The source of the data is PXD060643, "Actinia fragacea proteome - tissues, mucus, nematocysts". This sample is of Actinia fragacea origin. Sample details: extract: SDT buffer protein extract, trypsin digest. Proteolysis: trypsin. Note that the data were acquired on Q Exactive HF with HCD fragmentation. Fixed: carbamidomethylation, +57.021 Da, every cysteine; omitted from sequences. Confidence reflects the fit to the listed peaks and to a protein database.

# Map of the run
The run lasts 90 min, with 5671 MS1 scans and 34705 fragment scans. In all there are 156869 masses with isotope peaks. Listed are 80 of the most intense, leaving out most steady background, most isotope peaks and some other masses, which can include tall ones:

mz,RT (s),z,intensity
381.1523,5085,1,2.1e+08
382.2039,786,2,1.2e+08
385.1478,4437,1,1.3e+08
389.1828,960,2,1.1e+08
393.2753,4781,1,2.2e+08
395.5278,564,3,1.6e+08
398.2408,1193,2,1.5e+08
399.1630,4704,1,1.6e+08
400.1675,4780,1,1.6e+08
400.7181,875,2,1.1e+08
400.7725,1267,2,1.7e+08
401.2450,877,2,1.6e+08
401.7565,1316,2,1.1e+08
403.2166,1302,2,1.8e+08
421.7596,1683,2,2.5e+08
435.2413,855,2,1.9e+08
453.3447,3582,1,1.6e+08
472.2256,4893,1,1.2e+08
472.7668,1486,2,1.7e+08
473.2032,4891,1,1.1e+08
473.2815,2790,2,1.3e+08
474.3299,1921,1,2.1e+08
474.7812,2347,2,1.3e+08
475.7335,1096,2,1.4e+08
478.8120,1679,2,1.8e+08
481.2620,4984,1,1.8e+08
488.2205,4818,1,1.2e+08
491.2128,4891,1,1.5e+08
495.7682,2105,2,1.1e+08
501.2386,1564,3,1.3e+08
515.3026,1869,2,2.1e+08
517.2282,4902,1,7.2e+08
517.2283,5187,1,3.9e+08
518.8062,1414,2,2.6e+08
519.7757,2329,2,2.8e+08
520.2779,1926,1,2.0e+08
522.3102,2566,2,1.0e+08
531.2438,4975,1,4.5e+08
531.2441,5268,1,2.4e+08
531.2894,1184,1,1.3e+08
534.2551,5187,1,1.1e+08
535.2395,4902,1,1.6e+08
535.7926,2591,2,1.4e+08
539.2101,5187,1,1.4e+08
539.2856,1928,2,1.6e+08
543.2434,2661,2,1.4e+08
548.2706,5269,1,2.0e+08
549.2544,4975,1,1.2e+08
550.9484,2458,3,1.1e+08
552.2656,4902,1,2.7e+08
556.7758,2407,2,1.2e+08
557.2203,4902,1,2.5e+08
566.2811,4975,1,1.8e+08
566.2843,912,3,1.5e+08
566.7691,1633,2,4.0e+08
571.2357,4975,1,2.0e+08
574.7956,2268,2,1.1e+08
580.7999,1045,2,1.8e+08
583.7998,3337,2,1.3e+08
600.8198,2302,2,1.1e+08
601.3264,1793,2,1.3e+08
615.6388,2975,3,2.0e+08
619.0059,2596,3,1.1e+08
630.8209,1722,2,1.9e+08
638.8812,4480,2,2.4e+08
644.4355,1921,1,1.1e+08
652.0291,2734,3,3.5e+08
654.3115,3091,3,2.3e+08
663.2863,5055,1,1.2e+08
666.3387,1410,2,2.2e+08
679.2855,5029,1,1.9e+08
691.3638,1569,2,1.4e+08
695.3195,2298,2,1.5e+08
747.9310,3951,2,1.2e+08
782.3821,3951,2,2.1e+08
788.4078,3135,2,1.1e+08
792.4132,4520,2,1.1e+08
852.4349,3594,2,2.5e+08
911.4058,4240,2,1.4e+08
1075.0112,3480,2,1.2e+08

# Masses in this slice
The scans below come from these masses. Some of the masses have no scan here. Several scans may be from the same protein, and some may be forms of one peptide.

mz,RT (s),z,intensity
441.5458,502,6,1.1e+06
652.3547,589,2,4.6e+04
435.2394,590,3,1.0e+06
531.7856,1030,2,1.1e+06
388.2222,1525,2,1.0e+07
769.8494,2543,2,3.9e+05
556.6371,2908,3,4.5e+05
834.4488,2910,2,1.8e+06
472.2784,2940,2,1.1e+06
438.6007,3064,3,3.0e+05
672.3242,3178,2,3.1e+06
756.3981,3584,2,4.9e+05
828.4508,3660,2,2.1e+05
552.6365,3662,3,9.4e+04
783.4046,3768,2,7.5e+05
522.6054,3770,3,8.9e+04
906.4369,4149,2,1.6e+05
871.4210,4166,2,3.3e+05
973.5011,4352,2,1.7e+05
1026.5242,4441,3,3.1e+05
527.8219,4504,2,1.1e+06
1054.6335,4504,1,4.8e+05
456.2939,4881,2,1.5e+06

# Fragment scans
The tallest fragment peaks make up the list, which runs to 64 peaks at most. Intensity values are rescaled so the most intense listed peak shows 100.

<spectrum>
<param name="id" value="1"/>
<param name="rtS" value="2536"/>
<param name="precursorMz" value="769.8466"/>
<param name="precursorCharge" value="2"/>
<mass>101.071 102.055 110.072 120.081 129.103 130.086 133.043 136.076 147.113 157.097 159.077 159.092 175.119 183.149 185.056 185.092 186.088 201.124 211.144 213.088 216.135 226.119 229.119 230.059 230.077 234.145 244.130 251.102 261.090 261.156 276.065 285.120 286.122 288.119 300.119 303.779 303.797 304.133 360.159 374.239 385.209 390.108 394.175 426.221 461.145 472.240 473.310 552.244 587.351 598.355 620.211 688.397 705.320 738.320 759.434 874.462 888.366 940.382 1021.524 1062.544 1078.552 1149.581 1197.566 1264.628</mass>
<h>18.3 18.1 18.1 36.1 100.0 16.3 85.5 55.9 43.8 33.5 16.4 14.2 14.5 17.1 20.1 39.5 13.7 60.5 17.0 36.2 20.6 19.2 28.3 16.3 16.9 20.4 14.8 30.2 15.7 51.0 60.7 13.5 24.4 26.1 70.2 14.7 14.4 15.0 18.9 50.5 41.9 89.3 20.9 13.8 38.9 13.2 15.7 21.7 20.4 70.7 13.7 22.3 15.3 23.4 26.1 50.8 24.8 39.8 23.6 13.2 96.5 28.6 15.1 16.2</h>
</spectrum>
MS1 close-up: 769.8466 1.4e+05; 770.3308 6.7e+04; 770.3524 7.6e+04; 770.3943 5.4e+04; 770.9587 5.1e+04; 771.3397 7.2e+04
Candidate: CDNAGFDATNVLNK [99%]
Protein: T-complex protein 1 subunit eta (LOC116302200, A0A6P8IK41, Actinia tenebrosa)
Fragment matches: 129.103 is y(1)-H2O; 1078.552 is y(10); 390.108 is b(3); 133.043 is a(1); 276.065 is b(2); 261.156 is y(2); 874.462 is y(8); 374.239 is y(3); 147.113 is y(1); 461.145 is b(4); 120.081 is immonium F; 1149.581 is y(11); 759.434 is y(7); 288.119 is int(DAT); 1021.524 is y(9); 688.397 is y(6); 587.351 is y(5); 130.086 is y(1)-NH3; 473.310 is y(4); 244.130 is y(2)-NH3

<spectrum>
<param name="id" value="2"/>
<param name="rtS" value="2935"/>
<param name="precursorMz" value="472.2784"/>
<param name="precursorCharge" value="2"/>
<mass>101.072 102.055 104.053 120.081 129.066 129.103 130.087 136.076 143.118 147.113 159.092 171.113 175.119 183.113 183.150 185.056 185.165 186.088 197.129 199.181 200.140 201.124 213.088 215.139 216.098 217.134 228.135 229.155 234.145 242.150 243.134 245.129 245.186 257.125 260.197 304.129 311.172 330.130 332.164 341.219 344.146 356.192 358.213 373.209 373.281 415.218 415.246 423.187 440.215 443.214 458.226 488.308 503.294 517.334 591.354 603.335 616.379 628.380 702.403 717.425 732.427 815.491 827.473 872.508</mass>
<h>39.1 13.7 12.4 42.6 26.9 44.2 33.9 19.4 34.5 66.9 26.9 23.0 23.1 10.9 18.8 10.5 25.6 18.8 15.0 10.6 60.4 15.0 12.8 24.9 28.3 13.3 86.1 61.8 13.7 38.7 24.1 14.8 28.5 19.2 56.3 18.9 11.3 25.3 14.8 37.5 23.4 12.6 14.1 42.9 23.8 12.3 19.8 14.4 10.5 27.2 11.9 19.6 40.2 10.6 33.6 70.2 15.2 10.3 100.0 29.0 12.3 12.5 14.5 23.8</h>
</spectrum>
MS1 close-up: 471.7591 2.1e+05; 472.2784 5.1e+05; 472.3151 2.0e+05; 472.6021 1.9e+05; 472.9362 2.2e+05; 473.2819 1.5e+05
Candidate: AGLVDDIIK [99%]
Protein: guanylate kinase (LOC116288068, A0A6P8H575, Actinia tenebrosa)
Fragment matches: 702.403 is y(6); 603.335 is y(5); 147.113 is y(1); 260.197 is y(2); 129.103 is y(1)-H2O; 101.072 is a(2); 242.150 is b(3); 341.219 is b(4); 130.087 is y(1)-NH3; 443.214 is int(LVDD); 129.066 is b(2); 330.130 is int(VDD); 872.508 is y(8); 373.281 is y(3); 344.146 is int(DDI); 488.308 is y(4); 815.491 is y(7)

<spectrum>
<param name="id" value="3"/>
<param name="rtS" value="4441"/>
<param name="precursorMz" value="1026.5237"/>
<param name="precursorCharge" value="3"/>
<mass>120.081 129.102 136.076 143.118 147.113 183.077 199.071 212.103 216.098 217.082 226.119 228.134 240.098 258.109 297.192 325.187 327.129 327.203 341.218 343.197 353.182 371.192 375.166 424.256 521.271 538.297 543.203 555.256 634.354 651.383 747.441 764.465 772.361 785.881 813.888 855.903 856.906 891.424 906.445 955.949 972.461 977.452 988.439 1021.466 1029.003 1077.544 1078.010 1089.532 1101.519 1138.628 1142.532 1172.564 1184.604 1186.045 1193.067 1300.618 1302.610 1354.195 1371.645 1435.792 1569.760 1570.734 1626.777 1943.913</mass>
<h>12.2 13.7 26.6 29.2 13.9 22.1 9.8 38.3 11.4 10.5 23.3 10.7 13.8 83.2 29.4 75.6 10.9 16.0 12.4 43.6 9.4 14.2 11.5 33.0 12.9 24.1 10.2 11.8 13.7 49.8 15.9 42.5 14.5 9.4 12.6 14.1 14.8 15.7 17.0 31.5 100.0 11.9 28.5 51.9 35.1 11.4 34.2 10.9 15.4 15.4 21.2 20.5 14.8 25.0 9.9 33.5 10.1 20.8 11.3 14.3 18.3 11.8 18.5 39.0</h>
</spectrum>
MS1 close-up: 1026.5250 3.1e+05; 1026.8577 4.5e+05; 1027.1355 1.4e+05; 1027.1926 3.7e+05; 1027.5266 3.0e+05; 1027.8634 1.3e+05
Candidate: EAGIPAGVVNILPGYGPTAGAAISEHMEIDK [90%]
Protein: Retinal dehydrogenase 1-like (LOC116289168, A0A6P8HH62, Actinia tenebrosa)
Fragment matches: 972.461 is y(19) 2+; 258.109 is b(3); 325.187 is int(PAGV); 343.197 is a(4); 1943.913 is y(19); 1029.003 is y(20) 2+; 1300.618 is y(12); 424.256 is int(PAGVV); 988.439 is y(8); 136.076 is immonium Y; 538.297 is int(PAGVVN); 226.119 is int(PAG); 183.077 is b(2)-H2O; 1354.195 is y(27) 2+; 1172.564 is y(10); 1626.777 is y(16); 1569.760 is y(15); 327.203 is int(VNI); 1101.519 is y(9); 772.361 is y(6); 371.192 is b(4); 147.113 is y(1); 240.098 is b(3)-H2O; 129.102 is y(1)-H2O; 521.271 is b(6)-H2O; 813.888 is y(16) 2+; 341.218 is int(NIL); 375.166 is int(PGYG); 1371.645 is y(13); 228.134 is int(AGV); 353.182 is b(4)-H2O

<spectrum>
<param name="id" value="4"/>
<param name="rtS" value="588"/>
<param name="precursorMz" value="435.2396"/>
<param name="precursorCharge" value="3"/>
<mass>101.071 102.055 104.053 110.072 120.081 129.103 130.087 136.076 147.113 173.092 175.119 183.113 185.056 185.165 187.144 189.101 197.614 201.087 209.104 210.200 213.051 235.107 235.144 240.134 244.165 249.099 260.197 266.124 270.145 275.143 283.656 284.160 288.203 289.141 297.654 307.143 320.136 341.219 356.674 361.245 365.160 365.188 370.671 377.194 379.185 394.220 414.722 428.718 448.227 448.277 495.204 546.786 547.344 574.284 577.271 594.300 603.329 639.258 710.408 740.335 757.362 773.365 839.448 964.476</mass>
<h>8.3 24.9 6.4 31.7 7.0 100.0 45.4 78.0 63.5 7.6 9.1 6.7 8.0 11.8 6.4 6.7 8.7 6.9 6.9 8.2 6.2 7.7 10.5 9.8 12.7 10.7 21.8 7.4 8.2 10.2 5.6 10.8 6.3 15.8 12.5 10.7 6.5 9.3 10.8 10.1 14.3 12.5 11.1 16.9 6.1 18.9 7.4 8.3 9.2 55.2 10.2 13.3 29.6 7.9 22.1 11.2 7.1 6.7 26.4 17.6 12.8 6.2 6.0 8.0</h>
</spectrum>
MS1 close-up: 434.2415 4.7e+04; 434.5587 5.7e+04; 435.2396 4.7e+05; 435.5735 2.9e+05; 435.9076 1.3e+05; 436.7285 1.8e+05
Candidate: KQHAEYVSTLK [99%]
Protein: N(G),N(G)-dimethylarginine dimethylaminohydrolase 1-like (LOC116297031, A0A6P8I8P1, Actinia tenebrosa)
Fragment matches: 129.103 is y(1)-H2O; 136.076 is immonium Y; 147.113 is y(1); 448.277 is y(4); 130.087 is y(1)-NH3; 110.072 is immonium H; 547.344 is y(5); 710.408 is y(6); 102.055 is immonium E; 577.271 is b(5)-NH3; 260.197 is y(2); 394.220 is b(3); 740.335 is b(6)-NH3; 377.194 is b(3)-NH3; 289.141 is b(5)-NH3 2+; 757.362 is b(6); 297.654 is b(5) 2+; 594.300 is b(5); 370.671 is b(6)-NH3 2+; 361.245 is y(3); 240.134 is b(2)-NH3; 448.227 is b(4)-NH3; 197.614 is b(3) 2+; 101.071 is immonium Q; 428.718 is b(7) 2+; 173.092 is int(AE-CO); 266.124 is int(QH); 201.087 is int(AE); 209.104 is int(HA); 189.101 is b(3)-NH3 2+; 379.185 is b(6) 2+; 839.448 is y(7)

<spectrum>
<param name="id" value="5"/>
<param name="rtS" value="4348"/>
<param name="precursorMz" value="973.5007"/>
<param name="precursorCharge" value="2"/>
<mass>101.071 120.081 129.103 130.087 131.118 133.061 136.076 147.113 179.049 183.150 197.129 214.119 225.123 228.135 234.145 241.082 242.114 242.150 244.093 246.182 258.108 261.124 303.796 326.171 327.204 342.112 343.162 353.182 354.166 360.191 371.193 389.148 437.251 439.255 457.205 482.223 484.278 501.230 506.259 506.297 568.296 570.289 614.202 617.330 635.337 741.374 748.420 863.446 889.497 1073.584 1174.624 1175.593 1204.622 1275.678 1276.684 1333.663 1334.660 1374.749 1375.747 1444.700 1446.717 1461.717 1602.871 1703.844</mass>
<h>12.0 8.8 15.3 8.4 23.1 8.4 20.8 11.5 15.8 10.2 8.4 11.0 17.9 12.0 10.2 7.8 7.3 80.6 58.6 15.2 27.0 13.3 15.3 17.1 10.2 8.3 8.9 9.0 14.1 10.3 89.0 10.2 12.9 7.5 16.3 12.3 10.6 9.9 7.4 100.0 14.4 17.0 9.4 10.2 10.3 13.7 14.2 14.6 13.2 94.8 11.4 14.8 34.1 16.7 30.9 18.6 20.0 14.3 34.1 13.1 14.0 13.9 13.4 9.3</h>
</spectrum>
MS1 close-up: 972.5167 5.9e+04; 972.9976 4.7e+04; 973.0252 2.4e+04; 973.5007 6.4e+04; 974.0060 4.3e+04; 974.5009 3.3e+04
Candidate: LQELQEMPLDLEPYVK via the M+1 peak [99%]
Protein: Biogenesis of lysosome-related organelles complex 1 subunit 7 (LOC116293777, A0A6P8HL35, Actinia tenebrosa)
Fragment matches: 506.297 is y(4); 1073.584 is y(9); 371.193 is b(3); 242.150 is b(2); 1204.622 is y(10); 258.108 is int(QE); 136.076 is immonium Y; 1334.660 is y(11) M+1; 1333.663 is y(11); 225.123 is b(2)-NH3; 326.171 is int(PLD); 129.103 is y(1)-H2O; 246.182 is y(2); 863.446 is y(7); 568.296 is int(PLDLE); 748.420 is y(6); 354.166 is b(3)-NH3; 1461.717 is y(12); 741.374 is b(6); 261.124 is int(PY); 1444.700 is y(12)-NH3; 101.071 is immonium Q; 147.113 is y(1); 484.278 is b(4); 360.191 is int(PYV); 635.337 is y(5); 389.148 is int(QEM); 617.330 is y(5)-H2O; 1703.844 is y(14); 353.182 is b(3)-H2O; 130.087 is y(1)-NH3; 439.255 is int(PLDL)

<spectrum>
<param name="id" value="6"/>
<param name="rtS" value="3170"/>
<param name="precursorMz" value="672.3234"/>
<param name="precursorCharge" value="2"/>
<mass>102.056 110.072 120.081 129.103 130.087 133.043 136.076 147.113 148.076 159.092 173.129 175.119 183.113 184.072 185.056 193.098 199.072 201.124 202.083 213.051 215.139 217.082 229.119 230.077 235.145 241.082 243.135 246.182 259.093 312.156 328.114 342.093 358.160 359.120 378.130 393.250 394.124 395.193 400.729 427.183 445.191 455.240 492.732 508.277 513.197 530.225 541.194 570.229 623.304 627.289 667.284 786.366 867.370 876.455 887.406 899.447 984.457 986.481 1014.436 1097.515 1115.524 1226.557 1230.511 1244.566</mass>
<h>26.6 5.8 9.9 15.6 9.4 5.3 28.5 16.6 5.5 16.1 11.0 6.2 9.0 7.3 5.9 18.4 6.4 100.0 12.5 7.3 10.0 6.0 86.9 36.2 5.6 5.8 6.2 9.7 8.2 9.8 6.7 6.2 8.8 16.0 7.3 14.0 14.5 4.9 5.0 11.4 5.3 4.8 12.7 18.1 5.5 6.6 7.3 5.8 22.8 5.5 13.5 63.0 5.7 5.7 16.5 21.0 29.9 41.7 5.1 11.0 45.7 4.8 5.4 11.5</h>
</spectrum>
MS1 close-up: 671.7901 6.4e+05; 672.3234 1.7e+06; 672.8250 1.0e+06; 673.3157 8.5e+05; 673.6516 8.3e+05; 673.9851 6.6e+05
Candidate: VEESIYDDFVK [99%]
Protein: Retinal dehydrogenase 1-like (LOC116289168, A0A6P8HH62, Actinia tenebrosa)
Fragment matches: 201.124 is a(2); 229.119 is b(2); 786.366 is y(6); 1115.524 is y(9); 986.481 is y(8); 136.076 is immonium Y; 102.056 is immonium E; 623.304 is y(5); 899.447 is y(7); 508.277 is y(4); 147.113 is y(1); 129.103 is y(1)-H2O; 394.124 is int(YDD); 393.250 is y(3); 1244.566 is y(10); 427.183 is b(4)-H2O; 1097.515 is y(9)-H2O; 120.081 is immonium F; 312.156 is y(5) 2+; 246.182 is y(2); 130.087 is y(1)-NH3; 358.160 is b(3); 259.093 is int(EE); 541.194 is int(YDDF); 378.130 is int(DDF); 199.072 is int(ES-H2O); 217.082 is int(ES); 241.082 is int(EE-H2O); 445.191 is b(4); 1226.557 is y(10)-H2O

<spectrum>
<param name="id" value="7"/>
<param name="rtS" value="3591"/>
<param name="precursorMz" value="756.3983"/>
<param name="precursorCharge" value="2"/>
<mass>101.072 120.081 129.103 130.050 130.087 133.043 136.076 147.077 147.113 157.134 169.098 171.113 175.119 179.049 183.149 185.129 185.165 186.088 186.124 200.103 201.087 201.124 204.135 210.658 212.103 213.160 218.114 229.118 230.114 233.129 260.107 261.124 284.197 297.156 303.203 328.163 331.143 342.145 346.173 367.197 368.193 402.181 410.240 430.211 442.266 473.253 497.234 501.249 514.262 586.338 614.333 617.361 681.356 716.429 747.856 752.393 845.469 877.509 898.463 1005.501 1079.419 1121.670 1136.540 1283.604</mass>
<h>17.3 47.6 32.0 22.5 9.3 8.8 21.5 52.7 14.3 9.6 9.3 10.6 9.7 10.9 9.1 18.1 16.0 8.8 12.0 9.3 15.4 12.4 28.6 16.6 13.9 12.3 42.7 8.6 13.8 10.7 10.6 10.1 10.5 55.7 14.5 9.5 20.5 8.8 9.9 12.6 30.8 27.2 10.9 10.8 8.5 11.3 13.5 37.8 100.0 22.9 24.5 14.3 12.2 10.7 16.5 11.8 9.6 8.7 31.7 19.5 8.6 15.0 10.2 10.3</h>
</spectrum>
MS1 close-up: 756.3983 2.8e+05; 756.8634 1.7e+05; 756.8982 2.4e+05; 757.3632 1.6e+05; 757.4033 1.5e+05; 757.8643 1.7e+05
Candidate: AIVCGIPSSLPAQAQ [99%]
Protein: N(G),N(G)-dimethylarginine dimethylaminohydrolase 1-like (LOC116297031, A0A6P8I8P1, Actinia tenebrosa)
Fragment matches: 514.262 is y(5); 297.156 is int(PAQ); 147.077 is y(1); 218.114 is y(2); 501.249 is b(5); 898.463 is y(9); 368.193 is int(PAQA); 614.333 is b(6); 586.338 is a(6); 130.050 is y(1)-NH3; 331.143 is int(CGI); 185.129 is b(2); 101.072 is immonium Q; 201.087 is y(2)-NH3; 497.234 is y(5)-NH3; 473.253 is a(5); 410.240 is int(LPAQ); 430.211 is int(IVCG); 284.197 is b(3); 346.173 is y(3); 157.134 is a(2); 328.163 is y(3)-H2O; 200.103 is y(2)-H2O; 133.043 is immonium C(cam)

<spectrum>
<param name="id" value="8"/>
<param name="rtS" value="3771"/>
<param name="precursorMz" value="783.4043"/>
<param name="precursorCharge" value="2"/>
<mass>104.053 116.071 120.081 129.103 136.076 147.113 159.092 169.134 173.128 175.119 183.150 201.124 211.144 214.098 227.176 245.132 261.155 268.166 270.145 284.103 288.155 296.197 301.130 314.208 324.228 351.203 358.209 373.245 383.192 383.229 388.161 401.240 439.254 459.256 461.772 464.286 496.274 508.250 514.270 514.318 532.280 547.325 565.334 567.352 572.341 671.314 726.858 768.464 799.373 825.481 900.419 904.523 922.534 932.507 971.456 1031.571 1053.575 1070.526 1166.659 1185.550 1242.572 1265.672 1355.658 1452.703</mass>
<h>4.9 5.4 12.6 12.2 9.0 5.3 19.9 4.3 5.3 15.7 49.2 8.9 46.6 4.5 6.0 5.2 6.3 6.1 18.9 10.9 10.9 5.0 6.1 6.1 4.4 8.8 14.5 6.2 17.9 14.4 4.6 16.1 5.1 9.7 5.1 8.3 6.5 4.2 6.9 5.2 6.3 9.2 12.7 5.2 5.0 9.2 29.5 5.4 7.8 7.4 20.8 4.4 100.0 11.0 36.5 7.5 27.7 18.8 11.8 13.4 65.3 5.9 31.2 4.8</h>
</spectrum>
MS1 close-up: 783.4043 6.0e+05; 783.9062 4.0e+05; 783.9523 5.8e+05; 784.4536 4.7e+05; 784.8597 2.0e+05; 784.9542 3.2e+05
Candidate: LPIGDVATQYFADR [99%]
Protein: T-complex protein 1 subunit eta (LOC116302200, A0A6P8IK41, Actinia tenebrosa)
Fragment matches: 1242.572 is y(11); 183.150 is a(2); 211.144 is b(2); 971.456 is y(8); 1355.658 is y(12); 726.858 is y(13) 2+; 900.419 is y(7); 1070.526 is y(9); 383.192 is int(PIGD); 175.119 is y(1); 1185.550 is y(10); 120.081 is immonium F; 671.314 is y(5); 136.076 is immonium Y; 799.373 is y(6); 496.274 is b(5); 268.166 is int(PIG); 1452.703 is y(13); 324.228 is b(3); 508.250 is y(4)
Probable co-eluting peptide: LSSLLMPGPVLTPNK/2 at m/z 783.95, with 147.113 is y(1); 201.124 is b(2); 261.155 is y(2); 288.155 is b(3); 358.209 is y(3); 401.240 is b(4); 459.256 is y(4); 572.341 is y(5); 768.464 is y(7); 825.481 is y(8); 922.534 is y(9); 1053.575 is y(10); 1166.659 is y(11)

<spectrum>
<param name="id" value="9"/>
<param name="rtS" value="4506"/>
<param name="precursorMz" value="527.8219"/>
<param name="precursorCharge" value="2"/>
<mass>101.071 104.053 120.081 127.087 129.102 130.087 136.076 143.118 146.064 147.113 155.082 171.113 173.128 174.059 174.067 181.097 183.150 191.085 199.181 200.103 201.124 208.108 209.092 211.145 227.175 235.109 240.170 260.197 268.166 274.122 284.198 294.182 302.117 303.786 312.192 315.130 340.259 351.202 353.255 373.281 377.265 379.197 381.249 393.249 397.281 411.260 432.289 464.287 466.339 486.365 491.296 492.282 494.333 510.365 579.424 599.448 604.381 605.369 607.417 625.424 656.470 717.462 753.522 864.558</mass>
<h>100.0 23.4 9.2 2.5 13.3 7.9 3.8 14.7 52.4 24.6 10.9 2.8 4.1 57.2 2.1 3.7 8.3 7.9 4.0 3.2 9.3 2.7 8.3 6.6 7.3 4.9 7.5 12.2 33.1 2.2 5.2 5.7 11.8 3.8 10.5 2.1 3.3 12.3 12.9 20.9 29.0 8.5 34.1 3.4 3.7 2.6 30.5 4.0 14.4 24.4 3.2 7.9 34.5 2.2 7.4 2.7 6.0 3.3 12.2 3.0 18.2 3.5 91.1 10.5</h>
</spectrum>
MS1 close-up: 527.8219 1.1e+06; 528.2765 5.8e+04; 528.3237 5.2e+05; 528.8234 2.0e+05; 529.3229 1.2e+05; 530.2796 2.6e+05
Candidate: (ac)-MQPGIILLK [99%]
Protein: T-complex protein 1 subunit eta (LOC116302200, A0A6P8IK41, Actinia tenebrosa)
Fragment matches: 101.071 is immonium Q; 753.522 is y(7); 174.059 is b(1); 146.064 is a(1); 494.333 is int(PGIIL); 381.249 is int(PGII); 268.166 is int(PGI); 377.265 is y(7) 2+; 147.113 is y(1); 486.365 is y(4); 104.053 is immonium M; 373.281 is y(3); 656.470 is y(6); 143.118 is int(GI-CO); 129.102 is y(1)-H2O; 260.197 is y(2); 607.417 is int(PGIILL); 302.117 is b(2); 155.082 is int(PG); 864.558 is y(8)-NH3; 130.087 is y(1)-NH3; 227.175 is int(II); 284.198 is int(GII); 199.181 is int(II-CO); 397.281 is int(GIIL); 340.259 is int(IIL); 171.113 is int(GI); 599.448 is y(5); 127.087 is int(PG-CO); 274.122 is a(2)

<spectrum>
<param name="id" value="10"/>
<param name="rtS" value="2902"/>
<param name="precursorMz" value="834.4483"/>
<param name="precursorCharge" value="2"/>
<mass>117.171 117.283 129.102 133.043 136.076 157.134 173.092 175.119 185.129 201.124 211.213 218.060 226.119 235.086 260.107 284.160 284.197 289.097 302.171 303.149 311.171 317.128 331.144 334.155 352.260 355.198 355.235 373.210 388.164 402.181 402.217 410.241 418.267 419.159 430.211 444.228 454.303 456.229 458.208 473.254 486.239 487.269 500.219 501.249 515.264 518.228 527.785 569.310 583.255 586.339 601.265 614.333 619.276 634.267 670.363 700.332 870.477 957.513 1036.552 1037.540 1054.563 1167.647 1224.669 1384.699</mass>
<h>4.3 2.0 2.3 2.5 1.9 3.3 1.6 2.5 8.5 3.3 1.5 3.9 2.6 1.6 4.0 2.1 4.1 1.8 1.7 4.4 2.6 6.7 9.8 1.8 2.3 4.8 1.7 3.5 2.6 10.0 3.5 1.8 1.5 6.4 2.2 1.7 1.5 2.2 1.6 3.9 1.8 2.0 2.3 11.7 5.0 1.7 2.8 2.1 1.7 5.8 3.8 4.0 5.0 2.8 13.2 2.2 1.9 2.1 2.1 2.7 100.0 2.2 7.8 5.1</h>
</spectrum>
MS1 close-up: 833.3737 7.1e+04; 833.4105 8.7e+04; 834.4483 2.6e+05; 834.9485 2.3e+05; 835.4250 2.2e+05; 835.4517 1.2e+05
Compared with scan 7, this peptide measures about 156.10 Da heavier. Recurring here: scan 7's b(2), b(3), b(5) and b(6). Moved by the same mass: that scan's y(5) to 670.363 (y(6) here), y(9) to 1054.563 (y(10) here).
Candidate: AIVCGIPSSLPAQAQR [99%]
Protein: N(G),N(G)-dimethylarginine dimethylaminohydrolase 1-like (LOC116297031, A0A6P8I8P1, Actinia tenebrosa)
Fragment matches: 1054.563 is y(10); 670.363 is y(6); 501.249 is b(5); 331.144 is int(CGI); 185.129 is b(2); 1224.669 is y(12); 317.128 is int(VCG); 586.339 is a(6); 1384.699 is y(13); 355.198 is int(GIPS); 284.197 is b(3); 260.107 is int(VC); 614.333 is b(6); 473.254 is a(5); 218.060 is int(CG); 157.134 is a(2); 201.124 is int(SL); 527.785 is y(10) 2+; 1037.540 is y(10)-NH3; 175.119 is y(1); 133.043 is immonium C(cam); 1167.647 is y(11); 430.211 is int(IVCG); 957.513 is y(9); 1036.552 is y(10)-H2O; 870.477 is y(8); 410.241 is int(LPAQ); 444.228 is b(4)

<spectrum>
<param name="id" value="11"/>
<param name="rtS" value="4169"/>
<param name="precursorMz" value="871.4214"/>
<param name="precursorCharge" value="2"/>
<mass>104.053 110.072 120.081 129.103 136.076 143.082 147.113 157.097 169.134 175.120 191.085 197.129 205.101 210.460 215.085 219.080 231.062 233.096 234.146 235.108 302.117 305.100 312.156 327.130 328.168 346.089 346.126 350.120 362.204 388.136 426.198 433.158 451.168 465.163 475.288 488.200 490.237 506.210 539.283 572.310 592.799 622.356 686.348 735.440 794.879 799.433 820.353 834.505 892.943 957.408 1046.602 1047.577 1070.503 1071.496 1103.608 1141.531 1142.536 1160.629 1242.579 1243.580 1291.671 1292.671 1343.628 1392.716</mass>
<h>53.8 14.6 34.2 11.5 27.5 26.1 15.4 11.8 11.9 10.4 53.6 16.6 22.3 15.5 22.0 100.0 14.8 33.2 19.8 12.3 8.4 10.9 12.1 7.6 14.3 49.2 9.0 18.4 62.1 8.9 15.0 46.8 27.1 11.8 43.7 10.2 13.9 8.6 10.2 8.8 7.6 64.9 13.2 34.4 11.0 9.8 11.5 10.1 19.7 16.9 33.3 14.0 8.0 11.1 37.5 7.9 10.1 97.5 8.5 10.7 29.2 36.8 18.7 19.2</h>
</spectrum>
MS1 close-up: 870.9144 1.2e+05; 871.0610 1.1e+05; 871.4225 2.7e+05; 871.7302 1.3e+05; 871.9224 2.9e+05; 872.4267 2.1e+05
Candidate: none found

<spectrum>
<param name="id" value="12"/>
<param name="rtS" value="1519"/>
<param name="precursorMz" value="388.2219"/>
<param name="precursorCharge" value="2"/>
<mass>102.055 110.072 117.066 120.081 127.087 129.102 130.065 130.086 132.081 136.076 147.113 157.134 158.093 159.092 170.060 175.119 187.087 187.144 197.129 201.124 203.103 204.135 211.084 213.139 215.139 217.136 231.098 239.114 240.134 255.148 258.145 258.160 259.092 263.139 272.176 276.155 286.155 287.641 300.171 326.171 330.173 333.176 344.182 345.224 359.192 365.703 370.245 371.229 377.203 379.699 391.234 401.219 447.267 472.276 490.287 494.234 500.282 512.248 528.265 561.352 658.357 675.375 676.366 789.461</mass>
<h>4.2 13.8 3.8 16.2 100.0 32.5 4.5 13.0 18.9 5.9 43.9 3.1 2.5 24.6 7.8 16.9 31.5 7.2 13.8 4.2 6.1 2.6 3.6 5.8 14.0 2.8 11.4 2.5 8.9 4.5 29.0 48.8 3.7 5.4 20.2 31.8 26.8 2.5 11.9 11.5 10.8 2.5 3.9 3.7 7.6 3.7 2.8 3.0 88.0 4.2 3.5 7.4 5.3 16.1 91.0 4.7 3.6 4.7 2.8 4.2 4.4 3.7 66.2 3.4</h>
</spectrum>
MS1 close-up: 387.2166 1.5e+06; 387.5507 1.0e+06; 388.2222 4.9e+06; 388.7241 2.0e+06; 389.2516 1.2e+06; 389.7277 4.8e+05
Candidate: KNGTVEK [35%]; alternatively none of these [65%]
Protein: Uncharacterized protein LOC116304064 isoform X1 (LOC116304064, A0A6P8ITQ3, Actinia tenebrosa), if the peptide is right
Fragment matches: 147.113 is y(1); 129.102 is y(1)-H2O; 276.155 is y(2); 258.145 is y(2)-H2O; 272.176 is a(3); 130.086 is y(1)-NH3; 300.171 is b(3); 401.219 is b(4); 102.055 is immonium E; 379.699 is prec-NH3 2+; 500.282 is b(5)

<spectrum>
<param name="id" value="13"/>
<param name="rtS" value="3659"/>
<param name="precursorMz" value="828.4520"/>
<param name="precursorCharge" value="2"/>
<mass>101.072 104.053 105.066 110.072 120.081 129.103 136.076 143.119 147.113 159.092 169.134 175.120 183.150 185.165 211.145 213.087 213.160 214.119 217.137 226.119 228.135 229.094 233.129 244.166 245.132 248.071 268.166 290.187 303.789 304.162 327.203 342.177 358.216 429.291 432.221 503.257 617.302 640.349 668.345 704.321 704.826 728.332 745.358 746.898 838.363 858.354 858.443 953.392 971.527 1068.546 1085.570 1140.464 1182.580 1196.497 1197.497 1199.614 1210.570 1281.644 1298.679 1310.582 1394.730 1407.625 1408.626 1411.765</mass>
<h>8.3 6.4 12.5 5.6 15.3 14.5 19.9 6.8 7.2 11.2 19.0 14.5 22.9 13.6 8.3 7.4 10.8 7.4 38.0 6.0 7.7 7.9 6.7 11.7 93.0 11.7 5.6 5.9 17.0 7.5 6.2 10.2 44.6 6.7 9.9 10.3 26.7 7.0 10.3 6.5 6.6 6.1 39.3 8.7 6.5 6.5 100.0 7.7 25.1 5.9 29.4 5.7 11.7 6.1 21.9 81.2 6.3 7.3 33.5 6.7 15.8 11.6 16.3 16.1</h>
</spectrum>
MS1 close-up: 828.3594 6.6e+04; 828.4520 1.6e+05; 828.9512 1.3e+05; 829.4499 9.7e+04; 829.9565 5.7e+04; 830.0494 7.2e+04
Candidate: IMLVNNILQNAQER [99%]
Protein: Biogenesis of lysosome-related organelles complex 1 subunit 7 (LOC116293777, A0A6P8HL35, Actinia tenebrosa)
Fragment matches: 858.443 is y(7); 245.132 is b(2); 1199.614 is y(10); 358.216 is b(3); 745.358 is y(6); 217.137 is a(2); 1298.679 is y(11); 1085.570 is y(9); 617.302 is y(5); 971.527 is y(8); 1411.765 is y(12); 1394.730 is y(12)-NH3; 175.120 is y(1); 185.165 is int(LV-CO); 1182.580 is y(10)-NH3; 213.160 is int(LV); 668.345 is b(6)-NH3; 503.257 is y(4); 342.177 is int(NNI); 432.221 is y(3); 101.072 is immonium Q; 229.094 is int(NN); 228.135 is int(NI); 304.162 is y(2); 214.119 is int(VN); 1281.644 is y(11)-NH3; 104.053 is immonium M; 327.203 is int(LVN); 728.332 is y(6)-NH3; 1068.546 is y(9)-NH3

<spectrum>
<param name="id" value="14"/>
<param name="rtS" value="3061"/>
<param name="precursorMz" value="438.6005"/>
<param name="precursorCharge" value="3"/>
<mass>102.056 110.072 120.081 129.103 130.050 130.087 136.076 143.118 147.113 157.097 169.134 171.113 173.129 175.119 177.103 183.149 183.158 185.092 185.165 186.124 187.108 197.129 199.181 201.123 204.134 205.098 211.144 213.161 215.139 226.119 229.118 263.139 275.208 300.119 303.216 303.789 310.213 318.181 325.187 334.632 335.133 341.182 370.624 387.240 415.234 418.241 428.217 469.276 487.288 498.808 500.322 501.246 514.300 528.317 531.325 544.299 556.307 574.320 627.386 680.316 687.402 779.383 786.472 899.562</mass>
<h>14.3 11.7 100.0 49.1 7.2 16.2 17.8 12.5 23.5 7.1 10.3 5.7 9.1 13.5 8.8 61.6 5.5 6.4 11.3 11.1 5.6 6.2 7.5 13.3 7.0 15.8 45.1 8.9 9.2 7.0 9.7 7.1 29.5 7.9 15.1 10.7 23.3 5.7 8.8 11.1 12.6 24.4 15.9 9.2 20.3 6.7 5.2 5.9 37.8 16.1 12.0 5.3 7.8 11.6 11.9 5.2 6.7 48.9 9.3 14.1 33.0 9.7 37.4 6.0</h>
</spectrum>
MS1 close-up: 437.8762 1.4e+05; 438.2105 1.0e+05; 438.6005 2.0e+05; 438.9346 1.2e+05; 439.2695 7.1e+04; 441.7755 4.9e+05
Candidate: FGIPIVISPDKK [99%]
Protein: Prolyl endopeptidase FAP-like isoform X1 (LOC116288625, A0A6P8HFE3, Actinia tenebrosa)
Fragment matches: 120.081 is immonium F; 183.149 is int(IP-CO); 129.103 is y(1)-H2O; 574.320 is y(5); 211.144 is int(IP); 487.288 is y(4); 786.472 is y(7); 687.402 is y(6); 275.208 is y(2); 341.182 is int(PDK); 147.113 is y(1); 310.213 is int(PIV); 415.234 is b(4); 130.087 is y(1)-NH3; 498.808 is y(9) 2+; 205.098 is b(2); 201.123 is int(IS); 143.118 is int(GI-CO); 500.322 is a(5); 528.317 is b(5); 185.165 is int(IV-CO); 627.386 is b(6); 387.240 is a(4); 173.129 is int(IS-CO); 213.161 is int(IV); 177.103 is a(2); 300.119 is int(SPD); 157.097 is int(SP-CO); 556.307 is y(5)-H2O; 185.092 is int(SP); 899.562 is y(8); 469.276 is y(4)-H2O; 318.181 is b(3); 171.113 is int(GI); 187.108 is y(3)-NH3 2+; 428.217 is int(SPDK)

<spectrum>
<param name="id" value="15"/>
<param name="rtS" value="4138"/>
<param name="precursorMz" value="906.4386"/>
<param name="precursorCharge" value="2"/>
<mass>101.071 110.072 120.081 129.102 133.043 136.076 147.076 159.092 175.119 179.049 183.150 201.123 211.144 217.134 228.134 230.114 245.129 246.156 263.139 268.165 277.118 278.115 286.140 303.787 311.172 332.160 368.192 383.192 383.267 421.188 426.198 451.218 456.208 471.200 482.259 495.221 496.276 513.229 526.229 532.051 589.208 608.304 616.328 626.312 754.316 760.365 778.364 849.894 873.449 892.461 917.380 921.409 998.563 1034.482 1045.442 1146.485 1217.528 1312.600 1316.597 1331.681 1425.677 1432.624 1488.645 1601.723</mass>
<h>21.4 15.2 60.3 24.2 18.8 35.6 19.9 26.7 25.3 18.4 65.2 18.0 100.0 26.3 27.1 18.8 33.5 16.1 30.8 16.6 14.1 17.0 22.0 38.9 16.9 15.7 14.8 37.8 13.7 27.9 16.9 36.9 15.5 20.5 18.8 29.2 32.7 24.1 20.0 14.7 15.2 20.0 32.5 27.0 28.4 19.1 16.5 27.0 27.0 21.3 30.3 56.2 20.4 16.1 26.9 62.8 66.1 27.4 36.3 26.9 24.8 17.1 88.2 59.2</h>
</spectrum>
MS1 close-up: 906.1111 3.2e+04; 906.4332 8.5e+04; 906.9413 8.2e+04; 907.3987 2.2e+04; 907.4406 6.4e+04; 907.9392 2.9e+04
Against scan 8, the neutral mass is about 246.07 Da heavier. The peaks in common include that scan's b(2) and b(5). Moved by the same mass: that scan's y(1) to 421.188 (y(3) here), y(4) to 754.316 (y(6) here), y(5) to 917.380 (y(7) here), y(6) to 1045.442 (y(8) here), y(7) to 1146.485 (y(9) here).
Candidate: LPIGDVATQYFADRDM [99%]
Protein: T-complex protein 1 subunit eta (LOC116302200, A0A6P8IK41, Actinia tenebrosa)
Fragment matches: 211.144 is b(2); 1488.645 is y(13); 1217.528 is y(10); 183.150 is a(2); 1146.485 is y(9); 120.081 is immonium F; 1601.723 is y(14); 383.192 is int(PIGD); 1316.597 is y(11); 136.076 is immonium Y; 496.276 is b(5); 917.380 is y(7); 754.316 is y(6); 421.188 is y(3); 849.894 is y(15) 2+; 1045.442 is y(8); 286.140 is int(IGD); 101.071 is immonium Q; 230.114 is int(TQ); 482.259 is int(PIGDV); 268.165 is int(PIG)

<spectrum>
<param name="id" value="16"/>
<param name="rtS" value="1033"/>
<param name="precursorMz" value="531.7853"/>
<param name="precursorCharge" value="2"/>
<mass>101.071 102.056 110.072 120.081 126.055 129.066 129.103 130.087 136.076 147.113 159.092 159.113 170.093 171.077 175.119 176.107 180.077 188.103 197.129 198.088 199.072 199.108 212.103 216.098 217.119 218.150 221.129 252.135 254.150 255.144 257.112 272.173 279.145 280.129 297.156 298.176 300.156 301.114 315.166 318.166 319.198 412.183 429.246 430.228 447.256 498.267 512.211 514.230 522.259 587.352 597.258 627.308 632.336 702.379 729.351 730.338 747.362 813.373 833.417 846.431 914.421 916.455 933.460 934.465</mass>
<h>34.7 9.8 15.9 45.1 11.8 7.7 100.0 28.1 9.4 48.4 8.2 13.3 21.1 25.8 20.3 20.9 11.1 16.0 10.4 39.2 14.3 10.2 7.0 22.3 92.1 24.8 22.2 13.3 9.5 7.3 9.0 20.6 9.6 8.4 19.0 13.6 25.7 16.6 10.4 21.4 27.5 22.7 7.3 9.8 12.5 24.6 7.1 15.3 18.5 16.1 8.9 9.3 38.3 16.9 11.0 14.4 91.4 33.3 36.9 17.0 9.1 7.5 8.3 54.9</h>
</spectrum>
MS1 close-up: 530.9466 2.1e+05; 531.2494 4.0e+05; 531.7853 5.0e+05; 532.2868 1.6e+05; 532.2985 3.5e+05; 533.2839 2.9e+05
Candidate: KTMDEVIAR [90%]
Protein: Retinal dehydrogenase 1-like (LOC116289168, A0A6P8HH62, Actinia tenebrosa)
Fragment matches: 934.465 is y(8); 833.417 is y(7); 175.119 is y(1); 702.379 is y(6); 587.352 is y(5); 102.056 is immonium E; 916.455 is y(8)-H2O

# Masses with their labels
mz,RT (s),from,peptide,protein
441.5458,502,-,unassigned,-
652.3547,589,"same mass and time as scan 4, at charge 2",KQHAEYVSTLK,"N(G),N(G)-dimethylarginine dimethylaminohydrolase 1-like (A0A6P8I8P1)"
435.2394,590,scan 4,KQHAEYVSTLK,"N(G),N(G)-dimethylarginine dimethylaminohydrolase 1-like (A0A6P8I8P1)"
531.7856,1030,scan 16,KTMDEVIAR,Retinal dehydrogenase 1-like (A0A6P8HH62)
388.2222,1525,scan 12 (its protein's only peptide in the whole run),KNGTVEK (only a guess),"Uncharacterized protein LOC116304064 isoform X1 (A0A6P8ITQ3), if the peptide is right (rests on one peptide)"
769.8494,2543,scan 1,CDNAGFDATNVLNK,T-complex protein 1 subunit eta (A0A6P8IK41)
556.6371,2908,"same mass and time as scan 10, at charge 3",AIVCGIPSSLPAQAQR,"N(G),N(G)-dimethylarginine dimethylaminohydrolase 1-like (A0A6P8I8P1)"
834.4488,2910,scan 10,AIVCGIPSSLPAQAQR,"N(G),N(G)-dimethylarginine dimethylaminohydrolase 1-like (A0A6P8I8P1)"
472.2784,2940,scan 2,AGLVDDIIK,guanylate kinase (A0A6P8H575)
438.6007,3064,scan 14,FGIPIVISPDKK,Prolyl endopeptidase FAP-like isoform X1 (A0A6P8HFE3)
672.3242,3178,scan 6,VEESIYDDFVK,Retinal dehydrogenase 1-like (A0A6P8HH62)
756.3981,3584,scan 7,AIVCGIPSSLPAQAQ,"N(G),N(G)-dimethylarginine dimethylaminohydrolase 1-like (A0A6P8I8P1)"
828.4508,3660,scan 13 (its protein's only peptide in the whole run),IMLVNNILQNAQER,Biogenesis of lysosome-related organelles complex 1 subunit 7 (A0A6P8HL35) (rests on one peptide)
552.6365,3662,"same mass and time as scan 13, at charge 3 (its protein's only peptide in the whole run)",IMLVNNILQNAQER,Biogenesis of lysosome-related organelles complex 1 subunit 7 (A0A6P8HL35) (rests on one peptide)
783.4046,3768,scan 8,LPIGDVATQYFADR,T-complex protein 1 subunit eta (A0A6P8IK41)
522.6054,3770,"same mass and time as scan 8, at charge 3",LPIGDVATQYFADR,T-complex protein 1 subunit eta (A0A6P8IK41)
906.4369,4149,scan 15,LPIGDVATQYFADRDM,T-complex protein 1 subunit eta (A0A6P8IK41)
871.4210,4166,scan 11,unassigned,-
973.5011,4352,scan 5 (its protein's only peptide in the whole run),LQELQEMPLDLEPYVK via the M+1 peak,Biogenesis of lysosome-related organelles complex 1 subunit 7 (A0A6P8HL35) (rests on one peptide)
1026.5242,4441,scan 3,EAGIPAGVVNILPGYGPTAGAAISEHMEIDK,Retinal dehydrogenase 1-like (A0A6P8HH62)
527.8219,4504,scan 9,(ac)-MQPGIILLK,T-complex protein 1 subunit eta (A0A6P8IK41)
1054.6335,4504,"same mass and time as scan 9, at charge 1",(ac)-MQPGIILLK,T-complex protein 1 subunit eta (A0A6P8IK41)
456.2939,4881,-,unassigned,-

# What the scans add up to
- Scans 1, 8, 9 and 15: 4 peptides of T-complex protein 1 subunit eta (LOC116302200, A0A6P8IK41, Actinia tenebrosa). These scans cover residues 1-9, 292-307 and 449-462 of its 546 residues.
- Scans 3, 6 and 16: 3 peptides of Retinal dehydrogenase 1-like (LOC116289168, A0A6P8HH62, Actinia tenebrosa). These scans cover residues 198-228, 298-308 and 399-407 of its 488 residues.
- Scans 4, 7 and 10: 3 peptides of N(G),N(G)-dimethylarginine dimethylaminohydrolase 1-like (LOC116297031, A0A6P8I8P1, Actinia tenebrosa). These scans cover residues 10-25 and 40-50 of its 267 residues.
- Scans 5 and 13: 2 peptides of Biogenesis of lysosome-related organelles complex 1 subunit 7 (LOC116293777, A0A6P8HL35, Actinia tenebrosa). These scans cover residues 62-77 and 86-99 of its 125 residues.